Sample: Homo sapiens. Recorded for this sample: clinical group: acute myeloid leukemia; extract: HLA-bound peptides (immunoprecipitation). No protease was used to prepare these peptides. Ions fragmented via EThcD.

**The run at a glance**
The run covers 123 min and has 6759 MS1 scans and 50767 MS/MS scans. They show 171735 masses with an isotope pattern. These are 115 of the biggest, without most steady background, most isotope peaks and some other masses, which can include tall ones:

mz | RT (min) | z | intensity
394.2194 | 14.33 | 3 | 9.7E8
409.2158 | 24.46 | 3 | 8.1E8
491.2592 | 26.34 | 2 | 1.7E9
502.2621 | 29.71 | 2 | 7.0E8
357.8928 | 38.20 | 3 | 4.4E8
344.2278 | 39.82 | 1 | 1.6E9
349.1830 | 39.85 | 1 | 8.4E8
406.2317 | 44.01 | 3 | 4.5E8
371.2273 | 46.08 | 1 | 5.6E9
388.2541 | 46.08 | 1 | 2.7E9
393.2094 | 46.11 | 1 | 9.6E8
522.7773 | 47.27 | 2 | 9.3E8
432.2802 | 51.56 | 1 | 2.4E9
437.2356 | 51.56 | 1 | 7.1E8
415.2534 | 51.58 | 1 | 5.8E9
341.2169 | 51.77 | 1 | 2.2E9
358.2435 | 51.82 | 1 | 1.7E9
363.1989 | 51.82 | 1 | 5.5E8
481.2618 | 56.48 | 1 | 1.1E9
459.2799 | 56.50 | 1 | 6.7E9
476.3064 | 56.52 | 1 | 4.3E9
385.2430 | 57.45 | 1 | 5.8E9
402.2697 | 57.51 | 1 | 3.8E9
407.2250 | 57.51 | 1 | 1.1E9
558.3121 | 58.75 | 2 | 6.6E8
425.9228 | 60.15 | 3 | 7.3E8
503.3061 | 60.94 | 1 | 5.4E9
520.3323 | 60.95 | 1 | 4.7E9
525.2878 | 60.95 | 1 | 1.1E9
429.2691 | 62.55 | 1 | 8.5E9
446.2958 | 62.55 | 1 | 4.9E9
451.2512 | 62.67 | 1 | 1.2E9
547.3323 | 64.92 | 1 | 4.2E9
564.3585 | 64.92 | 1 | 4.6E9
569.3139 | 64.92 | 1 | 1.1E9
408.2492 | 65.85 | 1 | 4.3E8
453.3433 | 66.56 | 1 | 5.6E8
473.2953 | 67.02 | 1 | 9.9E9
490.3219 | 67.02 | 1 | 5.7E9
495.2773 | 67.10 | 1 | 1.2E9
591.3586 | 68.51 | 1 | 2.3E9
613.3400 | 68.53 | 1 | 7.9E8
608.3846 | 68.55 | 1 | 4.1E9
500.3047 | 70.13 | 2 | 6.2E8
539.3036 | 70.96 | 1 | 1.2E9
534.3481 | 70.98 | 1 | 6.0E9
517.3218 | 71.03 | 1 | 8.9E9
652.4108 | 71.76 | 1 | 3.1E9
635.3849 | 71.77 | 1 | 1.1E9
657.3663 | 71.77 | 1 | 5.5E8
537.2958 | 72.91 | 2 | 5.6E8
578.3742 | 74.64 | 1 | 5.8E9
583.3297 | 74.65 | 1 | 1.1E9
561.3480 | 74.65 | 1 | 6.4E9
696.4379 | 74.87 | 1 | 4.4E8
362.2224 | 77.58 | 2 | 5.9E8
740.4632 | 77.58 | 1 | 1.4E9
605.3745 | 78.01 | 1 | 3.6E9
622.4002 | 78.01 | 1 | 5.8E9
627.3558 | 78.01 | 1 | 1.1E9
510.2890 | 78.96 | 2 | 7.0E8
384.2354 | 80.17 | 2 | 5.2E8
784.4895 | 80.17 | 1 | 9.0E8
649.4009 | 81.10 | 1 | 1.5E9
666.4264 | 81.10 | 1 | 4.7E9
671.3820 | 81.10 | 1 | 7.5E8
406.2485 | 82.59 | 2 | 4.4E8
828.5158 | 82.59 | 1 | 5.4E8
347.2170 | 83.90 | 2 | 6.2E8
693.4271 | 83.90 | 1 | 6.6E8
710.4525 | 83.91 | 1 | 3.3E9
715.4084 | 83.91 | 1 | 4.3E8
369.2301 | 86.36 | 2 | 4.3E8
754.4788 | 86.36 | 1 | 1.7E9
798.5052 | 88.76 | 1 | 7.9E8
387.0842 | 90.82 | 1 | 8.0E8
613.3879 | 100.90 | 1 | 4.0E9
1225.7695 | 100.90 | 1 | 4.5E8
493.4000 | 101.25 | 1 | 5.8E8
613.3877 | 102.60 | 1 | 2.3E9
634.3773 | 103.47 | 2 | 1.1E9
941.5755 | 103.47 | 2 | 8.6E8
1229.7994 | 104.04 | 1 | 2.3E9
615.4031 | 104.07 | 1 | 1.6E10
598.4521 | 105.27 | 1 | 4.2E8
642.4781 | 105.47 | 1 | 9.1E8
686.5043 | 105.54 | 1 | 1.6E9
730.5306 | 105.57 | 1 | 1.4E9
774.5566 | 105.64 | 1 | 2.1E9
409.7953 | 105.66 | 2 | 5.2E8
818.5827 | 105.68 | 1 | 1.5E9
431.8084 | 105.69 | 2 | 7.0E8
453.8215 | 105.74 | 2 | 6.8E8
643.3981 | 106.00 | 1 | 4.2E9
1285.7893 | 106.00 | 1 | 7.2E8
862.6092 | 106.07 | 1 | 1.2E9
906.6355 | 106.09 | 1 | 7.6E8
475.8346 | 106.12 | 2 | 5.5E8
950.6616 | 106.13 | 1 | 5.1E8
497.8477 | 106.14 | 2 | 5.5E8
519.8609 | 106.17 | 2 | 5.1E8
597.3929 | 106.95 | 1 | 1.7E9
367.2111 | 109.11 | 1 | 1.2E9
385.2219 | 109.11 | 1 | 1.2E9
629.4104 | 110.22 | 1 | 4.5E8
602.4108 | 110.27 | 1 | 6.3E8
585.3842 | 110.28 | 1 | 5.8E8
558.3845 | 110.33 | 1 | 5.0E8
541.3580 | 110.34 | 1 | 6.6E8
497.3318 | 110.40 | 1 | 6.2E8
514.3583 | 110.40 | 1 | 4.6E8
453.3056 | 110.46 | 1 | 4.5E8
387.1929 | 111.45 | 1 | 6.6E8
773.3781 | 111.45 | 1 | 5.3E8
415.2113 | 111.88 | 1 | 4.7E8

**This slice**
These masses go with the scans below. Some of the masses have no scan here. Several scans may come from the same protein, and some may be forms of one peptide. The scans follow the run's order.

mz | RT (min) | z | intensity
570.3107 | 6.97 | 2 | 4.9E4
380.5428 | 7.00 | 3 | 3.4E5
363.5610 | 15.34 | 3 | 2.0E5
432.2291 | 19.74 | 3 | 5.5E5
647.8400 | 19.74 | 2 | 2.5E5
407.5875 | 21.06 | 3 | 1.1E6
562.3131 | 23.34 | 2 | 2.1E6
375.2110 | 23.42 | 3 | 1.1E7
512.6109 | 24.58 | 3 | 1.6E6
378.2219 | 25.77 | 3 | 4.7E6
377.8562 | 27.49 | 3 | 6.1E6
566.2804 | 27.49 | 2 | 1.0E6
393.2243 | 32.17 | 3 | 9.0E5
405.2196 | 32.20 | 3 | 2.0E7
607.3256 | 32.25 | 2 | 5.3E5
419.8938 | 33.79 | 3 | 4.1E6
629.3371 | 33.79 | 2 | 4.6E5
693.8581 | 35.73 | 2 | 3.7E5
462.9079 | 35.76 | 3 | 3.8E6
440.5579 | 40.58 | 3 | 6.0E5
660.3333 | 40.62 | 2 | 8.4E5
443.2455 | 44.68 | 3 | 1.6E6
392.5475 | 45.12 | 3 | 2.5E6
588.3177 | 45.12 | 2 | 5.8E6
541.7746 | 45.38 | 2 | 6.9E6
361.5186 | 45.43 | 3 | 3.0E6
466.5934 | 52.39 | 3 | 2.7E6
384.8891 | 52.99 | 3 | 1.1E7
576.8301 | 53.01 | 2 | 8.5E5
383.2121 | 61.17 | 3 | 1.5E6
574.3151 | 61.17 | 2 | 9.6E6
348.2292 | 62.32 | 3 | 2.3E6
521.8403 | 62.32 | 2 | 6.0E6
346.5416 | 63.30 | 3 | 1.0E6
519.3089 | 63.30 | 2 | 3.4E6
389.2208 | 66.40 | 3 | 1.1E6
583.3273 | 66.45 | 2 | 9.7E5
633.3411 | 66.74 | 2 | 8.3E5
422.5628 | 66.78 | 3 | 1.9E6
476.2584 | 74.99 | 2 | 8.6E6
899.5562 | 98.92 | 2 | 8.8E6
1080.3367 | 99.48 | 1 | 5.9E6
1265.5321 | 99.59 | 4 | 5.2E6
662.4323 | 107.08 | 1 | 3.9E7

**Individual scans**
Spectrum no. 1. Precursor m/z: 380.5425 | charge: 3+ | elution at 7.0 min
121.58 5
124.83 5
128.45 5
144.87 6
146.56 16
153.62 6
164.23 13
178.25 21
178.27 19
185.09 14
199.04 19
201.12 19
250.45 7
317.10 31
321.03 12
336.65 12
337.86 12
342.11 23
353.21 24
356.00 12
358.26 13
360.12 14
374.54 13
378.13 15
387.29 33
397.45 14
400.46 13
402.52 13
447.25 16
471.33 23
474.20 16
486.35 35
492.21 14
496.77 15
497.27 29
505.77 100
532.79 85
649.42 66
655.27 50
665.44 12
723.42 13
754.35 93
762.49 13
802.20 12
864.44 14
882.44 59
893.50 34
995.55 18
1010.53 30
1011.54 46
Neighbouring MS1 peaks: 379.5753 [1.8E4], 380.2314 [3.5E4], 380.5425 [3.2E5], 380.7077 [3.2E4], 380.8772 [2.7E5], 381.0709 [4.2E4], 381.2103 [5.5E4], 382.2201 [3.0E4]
Proposed peptide: ETM(ox)PYVKKK (99%)
Ions assigned: 360.12 = b3-18 | 374.54 = precursor-18(3+) | 378.13 = b3 | 387.29 = z3 | 447.25 = z7(2+) | 486.35 = z4 | 492.21 = c4 | 497.27 = y8-17(2+) | 505.77 = c8(2+) | 649.42 = z5 | 655.27 = c5 | 665.44 = y5 | 754.35 = c6 | 762.49 = y6 | 882.44 = c7 | 893.50 = z7 | 1010.53 = c8

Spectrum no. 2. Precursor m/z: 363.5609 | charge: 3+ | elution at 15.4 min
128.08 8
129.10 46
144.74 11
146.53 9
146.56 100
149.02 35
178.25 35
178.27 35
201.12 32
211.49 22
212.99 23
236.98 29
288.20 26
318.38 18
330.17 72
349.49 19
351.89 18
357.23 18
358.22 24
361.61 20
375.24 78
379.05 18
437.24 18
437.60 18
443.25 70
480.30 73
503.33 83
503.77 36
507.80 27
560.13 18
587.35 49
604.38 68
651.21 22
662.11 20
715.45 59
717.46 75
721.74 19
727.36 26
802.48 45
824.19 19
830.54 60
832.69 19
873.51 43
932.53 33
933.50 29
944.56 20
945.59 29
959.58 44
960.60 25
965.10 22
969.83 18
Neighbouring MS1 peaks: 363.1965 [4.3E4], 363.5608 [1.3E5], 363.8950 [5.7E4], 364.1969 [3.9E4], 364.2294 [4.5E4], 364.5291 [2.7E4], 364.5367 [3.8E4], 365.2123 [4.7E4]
Proposed peptide: KAASKTLLEK (99%)
Ions assigned: 129.10 = y1-18 | 288.20 = c3 | 357.23 = y6-18(2+) | 358.22 = z6(2+) | 375.24 = c4 | 480.30 = c9(2+) | 503.33 = c5 | 587.35 = b6 | 604.38 = c6 | 715.45 = z6 | 717.46 = c7 | 802.48 = z7 | 830.54 = c8 | 873.51 = z8 | 944.56 = z9 | 959.58 = c9

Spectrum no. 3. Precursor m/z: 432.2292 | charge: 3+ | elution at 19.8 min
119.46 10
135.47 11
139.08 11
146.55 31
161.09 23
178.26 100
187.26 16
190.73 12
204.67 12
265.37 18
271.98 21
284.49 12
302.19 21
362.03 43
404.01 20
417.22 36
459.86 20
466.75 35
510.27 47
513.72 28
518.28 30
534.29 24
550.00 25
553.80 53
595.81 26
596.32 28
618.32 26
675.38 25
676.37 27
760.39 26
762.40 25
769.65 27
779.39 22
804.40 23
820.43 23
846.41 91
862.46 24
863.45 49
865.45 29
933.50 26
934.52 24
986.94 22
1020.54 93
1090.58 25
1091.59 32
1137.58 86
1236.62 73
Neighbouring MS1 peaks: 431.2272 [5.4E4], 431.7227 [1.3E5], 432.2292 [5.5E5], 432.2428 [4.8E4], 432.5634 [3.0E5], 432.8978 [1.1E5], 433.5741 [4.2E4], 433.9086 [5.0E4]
Proposed peptide: STASVASASTTRR (99%)
Ions assigned: 161.09 = a2 | 417.22 = z8(2+) | 466.75 = z9(2+) | 510.27 = z10(2+) | 518.28 = y10(2+) | 534.29 = c6 | 553.80 = y11(2+) | 595.81 = y12-17(2+) | 596.32 = z12(2+) | 676.37 = z6+1 | 762.40 = z7 | 779.39 = c9 | 1020.54 = z10+1 | 1090.58 = z11 | 1091.59 = z11 iso1 | 1137.58 = c12

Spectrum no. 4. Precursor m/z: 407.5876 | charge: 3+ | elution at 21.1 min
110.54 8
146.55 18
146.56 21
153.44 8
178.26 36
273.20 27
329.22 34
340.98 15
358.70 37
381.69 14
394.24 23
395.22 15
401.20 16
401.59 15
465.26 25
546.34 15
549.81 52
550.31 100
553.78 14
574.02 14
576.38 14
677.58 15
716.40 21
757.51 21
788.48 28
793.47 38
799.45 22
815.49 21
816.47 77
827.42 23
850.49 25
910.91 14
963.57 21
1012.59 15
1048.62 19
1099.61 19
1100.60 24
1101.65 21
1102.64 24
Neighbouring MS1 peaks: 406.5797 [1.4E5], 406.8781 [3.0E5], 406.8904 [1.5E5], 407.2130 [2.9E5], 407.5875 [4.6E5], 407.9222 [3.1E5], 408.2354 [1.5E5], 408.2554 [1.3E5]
Proposed peptide: RAYGLKSGLKK (99%)
Ions assigned: 401.59 = precursor-18(3+) | 465.26 = c4 | 546.34 = c10(2+) | 757.51 = z7 | 793.47 = c7 | 850.49 = c8 | 963.57 = c9 | 1048.62 = z10

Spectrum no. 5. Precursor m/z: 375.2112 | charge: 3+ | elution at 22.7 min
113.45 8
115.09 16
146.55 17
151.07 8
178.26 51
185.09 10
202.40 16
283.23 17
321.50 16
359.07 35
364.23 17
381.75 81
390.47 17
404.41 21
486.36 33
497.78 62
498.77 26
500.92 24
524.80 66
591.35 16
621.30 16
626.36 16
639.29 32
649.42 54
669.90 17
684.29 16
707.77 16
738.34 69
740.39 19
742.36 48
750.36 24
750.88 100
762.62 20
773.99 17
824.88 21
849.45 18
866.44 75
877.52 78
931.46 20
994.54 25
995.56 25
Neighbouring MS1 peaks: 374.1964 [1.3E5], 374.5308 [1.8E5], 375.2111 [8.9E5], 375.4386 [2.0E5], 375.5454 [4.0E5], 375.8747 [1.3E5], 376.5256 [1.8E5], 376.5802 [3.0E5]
Against scan 1, this peptide measures about 15.99 Da lighter. The peaks in common include scan 1's z4 and z5. Shifted by that mass, divided by the ion's charge: that scan's c5 to 639.29, c6 to 738.34, c7 to 866.44, c8 to 994.54, c8(2+) to 497.78.
Proposed peptide: ETMPYVKKK (99%)
Ions assigned: 381.75 = y6(2+) | 486.36 = z4 | 497.78 = c8(2+) | 639.29 = c5 | 649.42 = z5 | 738.34 = c6 | 866.44 = c7 | 877.52 = z7 | 994.54 = c8

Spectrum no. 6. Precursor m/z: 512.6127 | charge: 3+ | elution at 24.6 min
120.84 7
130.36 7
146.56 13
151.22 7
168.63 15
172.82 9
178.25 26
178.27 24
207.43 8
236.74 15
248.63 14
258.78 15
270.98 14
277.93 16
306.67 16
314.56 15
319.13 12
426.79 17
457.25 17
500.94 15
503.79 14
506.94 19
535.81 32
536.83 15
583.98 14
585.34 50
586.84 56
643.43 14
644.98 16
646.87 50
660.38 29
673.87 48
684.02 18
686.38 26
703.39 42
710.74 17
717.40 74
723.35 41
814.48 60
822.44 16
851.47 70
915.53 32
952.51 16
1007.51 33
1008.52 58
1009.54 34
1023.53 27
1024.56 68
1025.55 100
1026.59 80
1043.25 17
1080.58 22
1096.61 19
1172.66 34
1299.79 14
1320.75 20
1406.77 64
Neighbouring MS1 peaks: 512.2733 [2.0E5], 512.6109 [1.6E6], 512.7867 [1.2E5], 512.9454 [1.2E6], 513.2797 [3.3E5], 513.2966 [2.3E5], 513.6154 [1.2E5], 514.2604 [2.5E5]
Proposed peptide: NEPVKTKTRTFNT (99%)
Ions assigned: 506.94 = precursor-17(3+) | 585.34 = c5 | 586.84 = c10(2+) | 646.87 = y11(2+) | 660.38 = c11(2+) | 686.38 = c6 | 703.39 = z12(2+) | 717.40 = c12(2+) | 723.35 = z6 | 814.48 = c7 | 851.47 = z7 | 915.53 = c8 | 952.51 = z8 | 1080.58 = z9 | 1096.61 = y9 | 1172.66 = c10 | 1406.77 = z12+1

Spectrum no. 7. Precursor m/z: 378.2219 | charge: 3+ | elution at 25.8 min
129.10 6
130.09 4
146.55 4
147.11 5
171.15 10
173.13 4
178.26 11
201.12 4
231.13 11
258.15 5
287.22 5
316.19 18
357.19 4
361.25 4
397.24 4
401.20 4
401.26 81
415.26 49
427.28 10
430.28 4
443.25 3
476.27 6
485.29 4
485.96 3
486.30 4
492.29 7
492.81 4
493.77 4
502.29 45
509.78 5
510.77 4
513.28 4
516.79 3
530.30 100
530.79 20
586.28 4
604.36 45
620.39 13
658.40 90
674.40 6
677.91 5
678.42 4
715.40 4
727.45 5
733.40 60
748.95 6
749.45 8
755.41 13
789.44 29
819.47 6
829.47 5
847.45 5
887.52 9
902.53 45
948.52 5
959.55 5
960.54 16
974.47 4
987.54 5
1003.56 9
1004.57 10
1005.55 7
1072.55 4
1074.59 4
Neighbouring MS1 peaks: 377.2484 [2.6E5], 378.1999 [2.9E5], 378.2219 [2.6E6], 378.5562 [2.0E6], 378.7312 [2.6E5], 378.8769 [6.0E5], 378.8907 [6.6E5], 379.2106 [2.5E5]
Proposed peptide: RLNEKMITK (99%)
Ions assigned: 129.10 = y1-18 | 130.09 = y1-17 | 147.11 = y1 | 231.13 = y2-17 | 258.15 = EK internal | 287.22 = c2 | 361.25 = y3 | 401.26 = c3 | 443.25 = b7(2+) | 476.27 = z4 | 485.29 = a4 | 492.29 = y4 | 493.77 = b8(2+) | 502.29 = c8(2+) | 513.28 = b4 | 530.30 = c4 | 604.36 = z5 | 658.40 = c5 | 733.40 = z6 | 789.44 = c6 | 847.45 = z7 | 902.53 = c7 | 960.54 = z8

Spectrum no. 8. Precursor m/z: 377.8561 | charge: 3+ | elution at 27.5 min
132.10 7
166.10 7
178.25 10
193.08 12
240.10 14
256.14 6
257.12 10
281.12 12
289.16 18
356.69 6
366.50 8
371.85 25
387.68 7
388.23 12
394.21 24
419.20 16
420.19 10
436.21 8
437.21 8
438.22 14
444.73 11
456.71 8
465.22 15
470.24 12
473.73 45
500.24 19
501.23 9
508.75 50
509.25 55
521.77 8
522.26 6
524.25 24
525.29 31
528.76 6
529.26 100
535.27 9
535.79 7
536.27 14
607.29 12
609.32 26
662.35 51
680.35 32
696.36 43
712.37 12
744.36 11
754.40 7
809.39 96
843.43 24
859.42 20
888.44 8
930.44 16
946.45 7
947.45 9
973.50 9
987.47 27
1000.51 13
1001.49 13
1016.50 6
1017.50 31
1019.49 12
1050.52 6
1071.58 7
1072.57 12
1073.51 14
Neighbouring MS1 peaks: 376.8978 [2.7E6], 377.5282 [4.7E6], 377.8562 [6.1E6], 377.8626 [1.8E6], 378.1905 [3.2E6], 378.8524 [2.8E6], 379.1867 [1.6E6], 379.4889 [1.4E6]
Proposed peptide: QQYSREHAL (99%)
Ions assigned: 132.10 = y1 | 240.10 = b2-17 | 257.12 = b2 | 356.69 = y6(2+) | 371.85 = precursor-18(3+) | 387.68 = b6-18(2+) | 420.19 = b3 | 437.21 = c3 | 438.22 = y7(2+) | 456.71 = b7-17(2+) | 465.22 = b7(2+) | 473.73 = c7(2+) | 509.25 = c8(2+) | 524.25 = c4 | 609.32 = z5 | 680.35 = c5 | 696.36 = z6 | 712.37 = y6 | 809.39 = c6 | 859.42 = z7 | 946.45 = c7 | 947.45 = c7 iso1 | 987.47 = z8

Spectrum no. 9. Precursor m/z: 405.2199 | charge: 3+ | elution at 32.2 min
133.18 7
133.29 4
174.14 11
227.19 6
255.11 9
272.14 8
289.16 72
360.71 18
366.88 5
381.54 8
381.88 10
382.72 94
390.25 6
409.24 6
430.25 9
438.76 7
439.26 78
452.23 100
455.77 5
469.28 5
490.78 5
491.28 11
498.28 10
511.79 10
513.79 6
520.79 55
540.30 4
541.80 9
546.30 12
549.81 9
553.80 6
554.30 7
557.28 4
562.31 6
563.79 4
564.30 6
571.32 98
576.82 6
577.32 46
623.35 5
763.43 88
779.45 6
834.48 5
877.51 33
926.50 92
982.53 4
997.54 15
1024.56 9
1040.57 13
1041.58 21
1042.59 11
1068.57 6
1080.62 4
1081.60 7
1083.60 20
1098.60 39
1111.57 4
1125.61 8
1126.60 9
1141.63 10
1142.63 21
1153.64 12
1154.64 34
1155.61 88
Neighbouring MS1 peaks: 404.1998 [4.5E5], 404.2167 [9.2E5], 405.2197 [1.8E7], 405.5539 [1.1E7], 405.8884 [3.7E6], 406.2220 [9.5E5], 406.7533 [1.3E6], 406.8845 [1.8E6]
Proposed peptide: DRYRRIYTA (99%)
Ions assigned: 255.11 = b2-17 | 272.14 = b2 | 289.16 = c2 | 366.88 = y8(3+) | 382.72 = c5(2+) | 439.26 = c6(2+) | 452.23 = c3 | 520.79 = c7(2+) | 541.80 = z8(2+) | 549.81 = y8(2+) | 553.80 = b8-18(2+) | 554.30 = b8-18(2+) iso1 | 571.32 = c8(2+) | 623.35 = y5 | 763.43 = z6 | 779.45 = y6 | 877.51 = c6 | 926.50 = z7 | 1040.57 = c7 | 1081.60 = y8-17 | 1083.60 = z8+1 | 1141.63 = c8

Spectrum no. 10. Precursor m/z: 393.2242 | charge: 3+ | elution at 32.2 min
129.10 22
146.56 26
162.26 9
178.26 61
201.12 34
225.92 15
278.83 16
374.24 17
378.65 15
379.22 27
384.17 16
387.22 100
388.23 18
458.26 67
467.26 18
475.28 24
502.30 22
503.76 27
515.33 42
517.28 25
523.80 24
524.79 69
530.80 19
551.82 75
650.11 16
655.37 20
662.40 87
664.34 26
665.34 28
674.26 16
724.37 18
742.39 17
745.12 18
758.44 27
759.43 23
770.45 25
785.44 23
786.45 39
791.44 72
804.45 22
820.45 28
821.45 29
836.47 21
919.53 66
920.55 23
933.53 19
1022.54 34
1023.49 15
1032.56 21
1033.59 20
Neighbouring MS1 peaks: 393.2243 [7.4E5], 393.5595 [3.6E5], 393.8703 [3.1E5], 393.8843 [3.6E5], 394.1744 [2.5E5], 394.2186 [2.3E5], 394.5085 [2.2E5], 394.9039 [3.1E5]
Proposed peptide: EVIRFEKEK (99%)
Ions assigned: 129.10 = y1-18 | 201.12 = a2 | 387.22 = precursor-18(3+) | 388.23 = z3 | 467.26 = z7(2+) | 475.28 = y7(2+) | 515.33 = c4 | 517.28 = z4 | 524.79 = c8(2+) | 662.40 = c5 | 664.34 = z5 | 791.44 = c6 | 820.45 = z6 | 821.45 = z6+1 | 836.47 = y6 | 919.53 = c7 | 933.53 = z7

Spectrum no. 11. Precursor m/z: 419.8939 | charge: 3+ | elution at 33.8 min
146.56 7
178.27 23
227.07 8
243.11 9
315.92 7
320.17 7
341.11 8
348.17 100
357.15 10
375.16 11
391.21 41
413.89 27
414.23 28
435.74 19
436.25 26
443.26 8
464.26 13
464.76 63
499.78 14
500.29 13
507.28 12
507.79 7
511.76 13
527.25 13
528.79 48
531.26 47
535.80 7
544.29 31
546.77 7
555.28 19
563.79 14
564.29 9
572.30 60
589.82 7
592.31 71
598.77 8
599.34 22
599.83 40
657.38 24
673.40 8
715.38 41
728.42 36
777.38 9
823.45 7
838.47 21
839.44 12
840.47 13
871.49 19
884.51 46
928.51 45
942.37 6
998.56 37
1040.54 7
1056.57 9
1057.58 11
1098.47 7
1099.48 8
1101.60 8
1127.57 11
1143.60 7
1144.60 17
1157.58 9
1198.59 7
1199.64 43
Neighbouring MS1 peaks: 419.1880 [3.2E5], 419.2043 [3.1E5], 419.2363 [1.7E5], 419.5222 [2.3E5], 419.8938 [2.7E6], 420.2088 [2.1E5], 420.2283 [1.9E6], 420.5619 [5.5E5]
Proposed peptide: QDNRALRGQSL (99%)
Ions assigned: 227.07 = b2-17 | 341.11 = b3-17 | 375.16 = c3 | 413.89 = precursor-18(3+) | 414.23 = precursor-17(3+) | 436.25 = c7(2+) | 464.76 = c8(2+) | 499.78 = z9(2+) | 507.79 = y9(2+) | 511.76 = b9-17(2+) | 528.79 = c9(2+) | 531.26 = c4 | 544.29 = z5 | 555.28 = b10-17(2+) | 563.79 = b10(2+) | 572.30 = c10(2+) | 657.38 = z6 | 673.40 = y6 | 715.38 = c6 | 728.42 = z7 | 871.49 = c7 | 884.51 = z8 | 928.51 = c8 | 998.56 = z9 | 1056.57 = c9 | 1057.58 = c9 iso1 | 1143.60 = c10

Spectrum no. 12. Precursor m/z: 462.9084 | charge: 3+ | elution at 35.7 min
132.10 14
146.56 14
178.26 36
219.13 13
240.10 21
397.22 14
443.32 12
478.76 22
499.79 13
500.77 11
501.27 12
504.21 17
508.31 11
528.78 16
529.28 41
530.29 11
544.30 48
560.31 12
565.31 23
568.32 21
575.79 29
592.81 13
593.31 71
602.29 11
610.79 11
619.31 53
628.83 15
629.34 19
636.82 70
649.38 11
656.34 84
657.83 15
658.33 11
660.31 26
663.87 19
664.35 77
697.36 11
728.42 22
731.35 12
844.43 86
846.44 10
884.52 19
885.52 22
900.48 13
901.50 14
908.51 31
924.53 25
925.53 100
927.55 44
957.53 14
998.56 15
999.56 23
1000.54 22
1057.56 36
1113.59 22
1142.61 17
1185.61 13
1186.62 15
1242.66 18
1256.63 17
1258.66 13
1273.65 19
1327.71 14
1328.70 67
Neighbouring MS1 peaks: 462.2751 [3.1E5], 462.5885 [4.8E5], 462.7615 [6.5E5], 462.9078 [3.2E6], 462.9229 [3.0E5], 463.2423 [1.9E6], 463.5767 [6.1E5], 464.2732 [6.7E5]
Compared with scan 11, the neutral mass is about 129.04 Da heavier. Recurring here: that scan's z5, z7, z8, z9 and z9(2+). Moved by the same mass, divided by the ion's charge: scan 11's c3 to 504.21 (c4 here), c4 to 660.31 (c5 here), c6 to 844.43 (c7 here), c7 to 1000.54 (c8 here), c7(2+) to 500.77 (c8(2+) here).
Proposed peptide: EQDNRALRGQSL (99%)
Ions assigned: 132.10 = y1 | 219.13 = y2 | 240.10 = b2-18 | 499.79 = z9(2+) | 500.77 = c8(2+) | 501.27 = c8(2+) iso1 | 504.21 = c4 | 529.28 = c9(2+) | 544.30 = z5 | 560.31 = y5 | 565.31 = y10(2+) | 575.79 = b10-18(2+) | 593.31 = c10(2+) | 619.31 = b11-18(2+) | 629.34 = y11(2+) | 636.82 = c11(2+) | 660.31 = c5 | 728.42 = z7 | 731.35 = c6 | 844.43 = c7 | 884.52 = z8 | 885.52 = z8+1 | 998.56 = z9 | 1000.54 = c8 | 1057.56 = c9 | 1113.59 = z10 | 1185.61 = c10 | 1186.62 = c10 iso1 | 1242.66 = z11+1

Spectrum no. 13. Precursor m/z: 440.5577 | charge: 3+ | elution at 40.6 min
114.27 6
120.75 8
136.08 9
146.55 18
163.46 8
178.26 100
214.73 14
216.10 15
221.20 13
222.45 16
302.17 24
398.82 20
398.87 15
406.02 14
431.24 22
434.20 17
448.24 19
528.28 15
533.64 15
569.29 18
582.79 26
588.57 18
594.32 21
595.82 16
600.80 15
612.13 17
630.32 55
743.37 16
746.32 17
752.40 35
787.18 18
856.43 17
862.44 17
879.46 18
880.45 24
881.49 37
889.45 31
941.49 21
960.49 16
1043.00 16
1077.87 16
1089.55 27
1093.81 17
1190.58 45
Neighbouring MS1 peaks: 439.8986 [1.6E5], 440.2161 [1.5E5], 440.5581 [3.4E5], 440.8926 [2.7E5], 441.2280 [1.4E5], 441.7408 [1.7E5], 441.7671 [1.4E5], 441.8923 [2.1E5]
Proposed peptide: NTFTITGHAETK (99%)
Ions assigned: 216.10 = b2 | 448.24 = y4 | 569.29 = z5 | 594.32 = c5 | 743.37 = y7 | 752.40 = c7 | 889.45 = c8 | 941.49 = z9 | 960.49 = c9 | 1089.55 = c10 | 1190.58 = c11

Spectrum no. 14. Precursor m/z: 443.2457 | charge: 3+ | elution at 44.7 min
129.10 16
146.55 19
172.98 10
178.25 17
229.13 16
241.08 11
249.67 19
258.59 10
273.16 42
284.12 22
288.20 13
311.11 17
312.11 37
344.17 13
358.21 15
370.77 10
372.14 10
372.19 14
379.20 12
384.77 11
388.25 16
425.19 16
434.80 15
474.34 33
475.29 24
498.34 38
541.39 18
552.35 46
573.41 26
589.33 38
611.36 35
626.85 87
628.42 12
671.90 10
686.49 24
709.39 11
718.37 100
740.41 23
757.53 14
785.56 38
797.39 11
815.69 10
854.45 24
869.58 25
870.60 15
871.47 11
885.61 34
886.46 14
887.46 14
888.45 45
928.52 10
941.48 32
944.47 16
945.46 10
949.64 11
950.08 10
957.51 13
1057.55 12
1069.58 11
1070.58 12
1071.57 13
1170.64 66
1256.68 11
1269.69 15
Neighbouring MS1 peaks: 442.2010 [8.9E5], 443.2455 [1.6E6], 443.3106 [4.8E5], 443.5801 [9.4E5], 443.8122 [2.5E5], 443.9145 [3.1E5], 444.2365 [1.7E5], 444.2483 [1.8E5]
Proposed peptide: EIKSNEEPLLR (99%)
Ions assigned: 249.67 = y4(2+) | 288.20 = y2 | 388.25 = c3 | 475.29 = c4 | 498.34 = y4 | 589.33 = c5 | 611.36 = z5 | 718.37 = c6 | 740.41 = z6 | 854.45 = z7 | 941.48 = z8 | 944.47 = c8 | 957.51 = y8 | 1057.55 = c9 | 1069.58 = z9 | 1070.58 = z9+1 | 1170.64 = c10

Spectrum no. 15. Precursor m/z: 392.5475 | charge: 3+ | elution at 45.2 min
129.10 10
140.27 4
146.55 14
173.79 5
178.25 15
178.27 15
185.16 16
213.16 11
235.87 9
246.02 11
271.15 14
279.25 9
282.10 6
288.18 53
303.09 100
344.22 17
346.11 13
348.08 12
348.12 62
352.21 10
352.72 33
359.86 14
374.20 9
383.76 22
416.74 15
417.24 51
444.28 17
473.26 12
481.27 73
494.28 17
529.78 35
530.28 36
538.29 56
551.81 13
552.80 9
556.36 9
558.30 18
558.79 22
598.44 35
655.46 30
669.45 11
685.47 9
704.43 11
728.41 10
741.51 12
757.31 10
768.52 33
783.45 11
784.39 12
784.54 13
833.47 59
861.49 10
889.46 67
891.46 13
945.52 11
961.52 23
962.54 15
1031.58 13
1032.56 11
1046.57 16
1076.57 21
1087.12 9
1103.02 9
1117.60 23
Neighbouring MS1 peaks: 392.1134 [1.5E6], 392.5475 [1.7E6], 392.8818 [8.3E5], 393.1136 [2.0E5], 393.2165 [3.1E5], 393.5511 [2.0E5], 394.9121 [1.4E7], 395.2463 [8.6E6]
Proposed peptide: NRRLFEQNV (99%)
Ions assigned: 271.15 = b2 | 288.18 = c2 | 352.72 = c5(2+) | 417.24 = c6(2+) | 444.28 = c3 | 481.27 = c7(2+) | 529.78 = b8(2+) | 530.28 = b8(2+) iso1 | 538.29 = c8(2+) | 704.43 = c5 | 833.47 = c6 | 889.46 = z7 | 961.52 = c7 | 1046.57 = z8+1

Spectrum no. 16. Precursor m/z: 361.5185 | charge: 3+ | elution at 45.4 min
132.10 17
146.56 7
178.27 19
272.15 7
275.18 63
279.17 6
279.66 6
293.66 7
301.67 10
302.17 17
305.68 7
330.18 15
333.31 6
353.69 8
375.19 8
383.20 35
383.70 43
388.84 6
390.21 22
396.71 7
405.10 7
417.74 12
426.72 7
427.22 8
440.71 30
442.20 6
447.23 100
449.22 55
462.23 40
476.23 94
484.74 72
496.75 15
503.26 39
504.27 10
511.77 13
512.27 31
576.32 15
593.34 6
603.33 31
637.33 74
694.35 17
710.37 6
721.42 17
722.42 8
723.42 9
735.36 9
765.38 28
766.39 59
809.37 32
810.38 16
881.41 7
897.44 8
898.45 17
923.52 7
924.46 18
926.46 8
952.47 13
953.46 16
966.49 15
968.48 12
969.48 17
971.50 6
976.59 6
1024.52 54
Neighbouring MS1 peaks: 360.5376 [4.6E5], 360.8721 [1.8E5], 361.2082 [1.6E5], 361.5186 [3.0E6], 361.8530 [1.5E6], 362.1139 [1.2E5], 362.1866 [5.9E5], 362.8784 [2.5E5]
Proposed peptide: TRDGRYMAL (99%)
Ions assigned: 132.10 = y1 | 275.18 = c2 | 293.66 = b5(2+) | 302.17 = c5(2+) | 383.70 = c6(2+) | 390.21 = c3 | 440.71 = b7(2+) | 447.23 = c4 | 449.22 = c7(2+) | 476.23 = b8(2+) | 484.74 = c8(2+) | 603.33 = c5 | 637.33 = z5 | 694.35 = z6 | 710.37 = y6 | 766.39 = c6 | 809.37 = z7 | 810.38 = z7+1 | 897.44 = c7 | 966.49 = z8+1 | 968.48 = c8

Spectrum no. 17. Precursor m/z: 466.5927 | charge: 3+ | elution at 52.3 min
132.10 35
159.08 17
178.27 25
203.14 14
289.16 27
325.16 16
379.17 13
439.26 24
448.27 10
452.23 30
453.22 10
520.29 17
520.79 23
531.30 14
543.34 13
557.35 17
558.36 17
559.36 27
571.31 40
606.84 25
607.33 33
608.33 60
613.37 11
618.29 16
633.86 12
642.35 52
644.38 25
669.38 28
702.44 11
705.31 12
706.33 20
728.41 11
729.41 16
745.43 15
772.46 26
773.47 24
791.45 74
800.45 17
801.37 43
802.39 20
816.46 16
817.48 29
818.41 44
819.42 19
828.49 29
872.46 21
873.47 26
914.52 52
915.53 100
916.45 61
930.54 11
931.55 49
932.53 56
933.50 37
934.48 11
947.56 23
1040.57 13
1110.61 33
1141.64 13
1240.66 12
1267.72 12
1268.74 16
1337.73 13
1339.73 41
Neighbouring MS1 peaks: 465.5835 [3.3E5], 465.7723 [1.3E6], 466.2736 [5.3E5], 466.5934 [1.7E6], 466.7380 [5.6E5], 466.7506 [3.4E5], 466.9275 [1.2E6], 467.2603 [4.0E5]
Compared with scan 9, the neutral mass is about 184.12 Da heavier. Recurring here: that scan's c2, c3, c6(2+), c7, c7(2+), c8 and c8(2+). Shifted by that mass, divided by the ion's charge: scan 9's z6 to 947.56 (z8 here), z7 to 1110.61 (z9 here), z8(2+) to 633.86 (z10(2+) here).
Proposed peptide: DRYRRIYTAAL (99%)
Ions assigned: 132.10 = y1 | 203.14 = y2 | 289.16 = c2 | 439.26 = c6(2+) | 452.23 = c3 | 520.79 = c7(2+) | 571.31 = c8(2+) | 606.84 = c9(2+) | 608.33 = c4 | 633.86 = z10(2+) | 642.35 = c10(2+) | 791.45 = z7 | 947.56 = z8 | 1040.57 = c7 | 1110.61 = z9 | 1141.64 = c8

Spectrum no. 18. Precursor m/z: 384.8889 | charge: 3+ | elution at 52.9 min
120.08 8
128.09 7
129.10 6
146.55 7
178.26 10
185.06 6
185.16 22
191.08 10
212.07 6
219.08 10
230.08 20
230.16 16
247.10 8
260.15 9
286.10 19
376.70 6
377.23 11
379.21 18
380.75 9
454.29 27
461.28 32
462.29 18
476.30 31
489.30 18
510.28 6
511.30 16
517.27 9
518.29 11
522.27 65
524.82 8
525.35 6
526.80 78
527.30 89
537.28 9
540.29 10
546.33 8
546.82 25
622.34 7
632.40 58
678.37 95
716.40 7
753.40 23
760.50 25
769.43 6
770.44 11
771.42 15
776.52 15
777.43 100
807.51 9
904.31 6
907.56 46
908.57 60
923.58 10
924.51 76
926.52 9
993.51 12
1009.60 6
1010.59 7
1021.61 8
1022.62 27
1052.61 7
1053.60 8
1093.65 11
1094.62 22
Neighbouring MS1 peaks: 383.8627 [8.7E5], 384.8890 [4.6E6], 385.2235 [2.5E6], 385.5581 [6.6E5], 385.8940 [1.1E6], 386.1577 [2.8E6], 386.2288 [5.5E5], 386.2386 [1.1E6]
Proposed peptide: DNFKRVFKV (99%)
Ions assigned: 120.08 = immonium F | 212.07 = b2-18 | 230.08 = b2 | 230.16 = z2 | 247.10 = c2 | 377.23 = z3 | 379.21 = precursor-17(3+) | 380.75 = z6(2+) | 454.29 = z7(2+) | 462.29 = y7(2+) | 476.30 = z4 | 511.30 = z8(2+) | 518.29 = b8(2+) | 522.27 = c4 | 526.80 = c8(2+) | 527.30 = c8(2+) iso1 | 632.40 = z5 | 678.37 = c5 | 760.50 = z6 | 776.52 = y6 | 777.43 = c6 | 907.56 = z7 | 908.57 = z7+1 | 923.58 = y7 | 924.51 = c7 | 1021.61 = z8 | 1022.62 = z8+1 | 1052.61 = c8

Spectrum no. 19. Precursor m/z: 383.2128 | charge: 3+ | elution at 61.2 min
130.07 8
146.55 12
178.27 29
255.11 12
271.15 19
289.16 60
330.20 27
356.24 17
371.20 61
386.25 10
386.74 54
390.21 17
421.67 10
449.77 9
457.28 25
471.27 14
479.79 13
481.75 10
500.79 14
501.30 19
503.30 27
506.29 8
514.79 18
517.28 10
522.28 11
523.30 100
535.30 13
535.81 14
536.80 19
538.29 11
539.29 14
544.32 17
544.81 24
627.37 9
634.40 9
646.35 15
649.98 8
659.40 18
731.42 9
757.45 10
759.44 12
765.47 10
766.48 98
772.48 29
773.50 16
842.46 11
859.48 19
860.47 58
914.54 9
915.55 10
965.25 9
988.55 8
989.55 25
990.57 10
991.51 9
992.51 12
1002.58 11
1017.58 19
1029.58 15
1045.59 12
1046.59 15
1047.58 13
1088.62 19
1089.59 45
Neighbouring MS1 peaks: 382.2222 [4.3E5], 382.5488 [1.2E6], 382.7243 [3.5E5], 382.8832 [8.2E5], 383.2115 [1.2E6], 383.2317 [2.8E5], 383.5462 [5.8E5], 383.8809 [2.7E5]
Proposed peptide: DRTIRIWST (99%)
Ions assigned: 255.11 = b2-17 | 289.16 = c2 | 330.20 = c5(2+) | 386.74 = c6(2+) | 390.21 = c3 | 471.27 = b7(2+) | 479.79 = c7(2+) | 503.30 = c4 | 506.29 = b8-17(2+) | 514.79 = b8(2+) | 523.30 = c8(2+) | 646.35 = z5 | 659.40 = c5 | 757.45 = y6-18 | 759.44 = z6 | 772.48 = c6 | 859.48 = y7-17 | 860.47 = z7 | 1045.59 = c8

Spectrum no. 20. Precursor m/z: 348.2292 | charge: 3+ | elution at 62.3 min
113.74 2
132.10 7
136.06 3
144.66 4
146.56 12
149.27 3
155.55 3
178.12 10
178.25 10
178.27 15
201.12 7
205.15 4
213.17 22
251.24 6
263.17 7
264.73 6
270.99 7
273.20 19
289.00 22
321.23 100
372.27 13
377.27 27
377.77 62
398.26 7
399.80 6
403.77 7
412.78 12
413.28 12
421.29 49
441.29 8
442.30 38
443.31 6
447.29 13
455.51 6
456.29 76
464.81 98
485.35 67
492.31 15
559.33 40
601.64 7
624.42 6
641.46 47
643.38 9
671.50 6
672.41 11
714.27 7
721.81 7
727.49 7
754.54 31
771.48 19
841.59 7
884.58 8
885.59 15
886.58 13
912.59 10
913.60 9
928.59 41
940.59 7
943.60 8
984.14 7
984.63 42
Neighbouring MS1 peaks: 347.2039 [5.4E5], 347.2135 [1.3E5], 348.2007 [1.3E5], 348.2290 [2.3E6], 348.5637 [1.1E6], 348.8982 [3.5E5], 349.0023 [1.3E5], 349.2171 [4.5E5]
Proposed peptide: VRVIRLSSL (99%)
Ions assigned: 132.10 = y1 | 201.12 = y2-18 | 263.17 = y7(3+) | 273.20 = c2 | 321.23 = c5(2+) | 372.27 = c3 | 377.77 = c6(2+) | 403.77 = b7-18(2+) | 412.78 = b7(2+) | 421.29 = c7(2+) | 447.29 = b8-18(2+) | 456.29 = b8(2+) | 464.81 = c8(2+) | 485.35 = c4 | 559.33 = z5 | 641.46 = c5 | 672.41 = z6 | 754.54 = c6 | 771.48 = z7 | 928.59 = z8+1 | 943.60 = y8

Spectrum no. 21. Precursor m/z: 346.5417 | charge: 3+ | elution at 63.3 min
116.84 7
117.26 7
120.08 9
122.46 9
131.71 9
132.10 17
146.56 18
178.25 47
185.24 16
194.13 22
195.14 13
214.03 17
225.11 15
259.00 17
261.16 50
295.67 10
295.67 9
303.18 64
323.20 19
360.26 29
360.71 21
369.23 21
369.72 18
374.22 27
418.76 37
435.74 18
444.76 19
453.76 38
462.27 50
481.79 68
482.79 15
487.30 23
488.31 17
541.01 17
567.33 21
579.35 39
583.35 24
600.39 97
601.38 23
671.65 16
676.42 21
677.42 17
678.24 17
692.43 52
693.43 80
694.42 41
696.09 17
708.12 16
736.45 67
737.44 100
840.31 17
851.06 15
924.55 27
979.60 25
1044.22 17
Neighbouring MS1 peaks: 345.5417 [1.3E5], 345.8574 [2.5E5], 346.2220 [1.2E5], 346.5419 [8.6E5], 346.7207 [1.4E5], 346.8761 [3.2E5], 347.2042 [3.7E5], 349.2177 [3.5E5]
Proposed peptide: ERAIIHVSL (99%)
Ions assigned: 132.10 = y1 | 303.18 = c2 | 360.71 = b6(2+) | 369.23 = c6(2+) | 374.22 = c3 | 418.76 = c7(2+) | 444.76 = b8-18(2+) | 453.76 = b8(2+) | 462.27 = c8(2+) | 487.30 = c4 | 583.35 = b5 | 600.39 = c5 | 736.45 = z7 | 737.44 = c6

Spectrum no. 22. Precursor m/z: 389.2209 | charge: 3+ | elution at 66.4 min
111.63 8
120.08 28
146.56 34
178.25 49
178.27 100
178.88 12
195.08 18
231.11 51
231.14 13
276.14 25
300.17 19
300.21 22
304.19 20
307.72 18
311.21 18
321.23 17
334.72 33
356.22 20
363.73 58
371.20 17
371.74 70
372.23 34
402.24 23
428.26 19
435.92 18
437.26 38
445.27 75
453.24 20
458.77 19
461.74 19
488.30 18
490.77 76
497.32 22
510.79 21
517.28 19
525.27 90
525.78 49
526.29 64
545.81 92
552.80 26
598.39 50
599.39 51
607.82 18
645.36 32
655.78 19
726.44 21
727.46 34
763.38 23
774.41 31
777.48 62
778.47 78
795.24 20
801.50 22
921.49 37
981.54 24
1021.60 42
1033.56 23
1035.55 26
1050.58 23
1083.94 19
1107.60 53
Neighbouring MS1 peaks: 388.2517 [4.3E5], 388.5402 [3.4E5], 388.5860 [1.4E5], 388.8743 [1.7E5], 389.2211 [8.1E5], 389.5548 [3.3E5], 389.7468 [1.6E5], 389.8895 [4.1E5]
Proposed peptide: EFFQRVRAL (99%)
Ions assigned: 120.08 = immonium F | 363.73 = z6(2+) | 371.74 = y6(2+) | 437.26 = z7(2+) | 445.27 = y7(2+) | 490.77 = c7(2+) | 510.79 = z8(2+) | 526.29 = c8(2+) | 598.39 = z5 | 726.44 = z6 | 727.46 = z6+1 | 1021.60 = z8+1

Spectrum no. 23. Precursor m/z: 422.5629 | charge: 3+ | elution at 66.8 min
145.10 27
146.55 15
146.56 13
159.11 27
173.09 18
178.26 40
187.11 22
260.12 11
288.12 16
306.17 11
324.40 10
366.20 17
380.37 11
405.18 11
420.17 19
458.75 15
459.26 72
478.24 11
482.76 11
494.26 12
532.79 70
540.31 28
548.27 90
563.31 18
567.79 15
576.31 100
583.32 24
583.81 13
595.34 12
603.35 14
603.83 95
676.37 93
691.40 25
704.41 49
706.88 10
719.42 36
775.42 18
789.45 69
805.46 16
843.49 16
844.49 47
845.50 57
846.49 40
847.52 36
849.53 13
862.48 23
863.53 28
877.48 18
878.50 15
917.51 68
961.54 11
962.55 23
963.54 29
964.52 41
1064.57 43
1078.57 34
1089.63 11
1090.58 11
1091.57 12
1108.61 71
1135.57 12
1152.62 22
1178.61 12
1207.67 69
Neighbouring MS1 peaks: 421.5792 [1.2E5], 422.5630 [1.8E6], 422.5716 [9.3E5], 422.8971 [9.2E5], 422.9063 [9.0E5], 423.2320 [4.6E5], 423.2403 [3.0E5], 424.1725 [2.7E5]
Proposed peptide: TADDKKLQFSL (99%)
Ions assigned: 145.10 = a2 | 173.09 = b2 | 260.12 = a3 | 288.12 = b3 | 366.20 = y3 | 420.17 = c4 | 459.26 = c8(2+) | 478.24 = z4 | 494.26 = y4 | 532.79 = c9(2+) | 548.27 = c5 | 567.79 = b10(2+) | 576.31 = c10(2+) | 676.37 = c6 | 719.42 = z6 | 789.45 = c7 | 846.49 = y7-17 | 847.52 = z7 | 863.53 = y7 | 917.51 = c8 | 961.54 = y8-17 | 962.55 = z8 | 1064.57 = c9 | 1078.57 = z9+1

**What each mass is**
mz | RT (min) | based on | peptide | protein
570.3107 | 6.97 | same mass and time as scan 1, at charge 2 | ETM(ox)PYVKKK | RRM2B
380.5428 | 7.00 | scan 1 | ETM(ox)PYVKKK | RRM2B
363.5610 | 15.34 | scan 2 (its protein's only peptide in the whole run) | KAASKTLLEK | CHID1 (rests on one peptide)
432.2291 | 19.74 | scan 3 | STASVASASTTRR | ELF4
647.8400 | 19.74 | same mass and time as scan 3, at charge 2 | STASVASASTTRR | ELF4
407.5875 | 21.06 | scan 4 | RAYGLKSGLKK | XRCC6
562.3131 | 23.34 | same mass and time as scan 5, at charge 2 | ETMPYVKKK | RRM2B
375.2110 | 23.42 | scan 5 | ETMPYVKKK | RRM2B
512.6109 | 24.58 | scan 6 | NEPVKTKTRTFNT | XRCC6
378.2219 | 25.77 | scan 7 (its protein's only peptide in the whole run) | RLNEKMITK | ANKRD18A (rests on one peptide)
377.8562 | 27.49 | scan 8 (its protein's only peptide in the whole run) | QQYSREHAL | NRIP1 (rests on one peptide)
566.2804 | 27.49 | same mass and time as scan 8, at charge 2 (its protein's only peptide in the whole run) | QQYSREHAL | NRIP1 (rests on one peptide)
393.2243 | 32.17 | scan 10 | EVIRFEKEK | SNX1
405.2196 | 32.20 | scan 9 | DRYRRIYTA | MYCBP2
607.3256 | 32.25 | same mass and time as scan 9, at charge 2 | DRYRRIYTA | MYCBP2
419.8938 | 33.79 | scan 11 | QDNRALRGQSL | DOT1L
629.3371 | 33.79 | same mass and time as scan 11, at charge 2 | QDNRALRGQSL | DOT1L
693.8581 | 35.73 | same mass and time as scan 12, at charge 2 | EQDNRALRGQSL | DOT1L
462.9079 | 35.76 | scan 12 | EQDNRALRGQSL | DOT1L
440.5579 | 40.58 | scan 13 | NTFTITGHAETK | BTF3
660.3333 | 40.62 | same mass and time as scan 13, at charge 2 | NTFTITGHAETK | BTF3
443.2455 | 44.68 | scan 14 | EIKSNEEPLLR | RRM2B
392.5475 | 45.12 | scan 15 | NRRLFEQNV | UBE2M
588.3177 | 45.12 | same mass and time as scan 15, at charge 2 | NRRLFEQNV | UBE2M
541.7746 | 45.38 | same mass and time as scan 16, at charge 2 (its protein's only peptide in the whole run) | TRDGRYMAL | WRAP73 (rests on one peptide)
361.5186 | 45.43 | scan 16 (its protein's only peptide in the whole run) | TRDGRYMAL | WRAP73 (rests on one peptide)
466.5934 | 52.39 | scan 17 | DRYRRIYTAAL | MYCBP2
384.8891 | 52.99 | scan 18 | DNFKRVFKV | FIBP
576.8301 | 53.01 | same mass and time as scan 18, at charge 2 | DNFKRVFKV | FIBP
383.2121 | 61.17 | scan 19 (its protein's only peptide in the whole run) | DRTIRIWST | TBL2 (rests on one peptide)
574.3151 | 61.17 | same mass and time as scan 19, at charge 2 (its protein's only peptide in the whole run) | DRTIRIWST | TBL2 (rests on one peptide)
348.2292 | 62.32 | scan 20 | VRVIRLSSL | C2CD5
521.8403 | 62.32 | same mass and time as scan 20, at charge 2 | VRVIRLSSL | C2CD5
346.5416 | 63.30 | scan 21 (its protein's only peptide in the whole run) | ERAIIHVSL | TONSL (rests on one peptide)
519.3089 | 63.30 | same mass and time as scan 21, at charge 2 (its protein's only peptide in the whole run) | ERAIIHVSL | TONSL (rests on one peptide)
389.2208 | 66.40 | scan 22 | EFFQRVRAL | MAP1S
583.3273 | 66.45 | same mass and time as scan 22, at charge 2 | EFFQRVRAL | MAP1S
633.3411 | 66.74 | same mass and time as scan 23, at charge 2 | TADDKKLQFSL | BTF3
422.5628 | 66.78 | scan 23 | TADDKKLQFSL | BTF3
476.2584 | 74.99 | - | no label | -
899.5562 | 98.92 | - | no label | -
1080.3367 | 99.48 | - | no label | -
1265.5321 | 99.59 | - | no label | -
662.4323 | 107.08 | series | likely a PEG-type polymer or detergent, in a series 44.026 Da apart in neutral mass | -

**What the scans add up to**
- Scans 1, 5 and 14: 2 peptides of Ribonucleoside-diphosphate reductase subunit M2 B (RRM2B, Q7LG56). These scans cover residues 26-36 and 160-168 of its 351 residues.
- Scans 4 and 6: 2 peptides of X-ray repair cross-complementing protein 6 (XRCC6, P12956). These scans cover residues 293-305 and 586-596 of its 609 residues.
- Scans 9 and 17: 2 peptides of E3 ubiquitin-protein ligase MYCBP2 (MYCBP2, O75592). These scans cover residues 75-85 of its 4678 residues.
- Scans 11 and 12: 2 peptides of Histone-lysine N-methyltransferase, H3 lysine-79 specific (DOT1L, Q8TEK3). These scans cover residues 586-597 of its 1537 residues.
- Scans 13 and 23: 2 peptides of Transcription factor BTF3 (BTF3, P20290). These scans cover residues 82-92 and 130-141 of its 206 residues.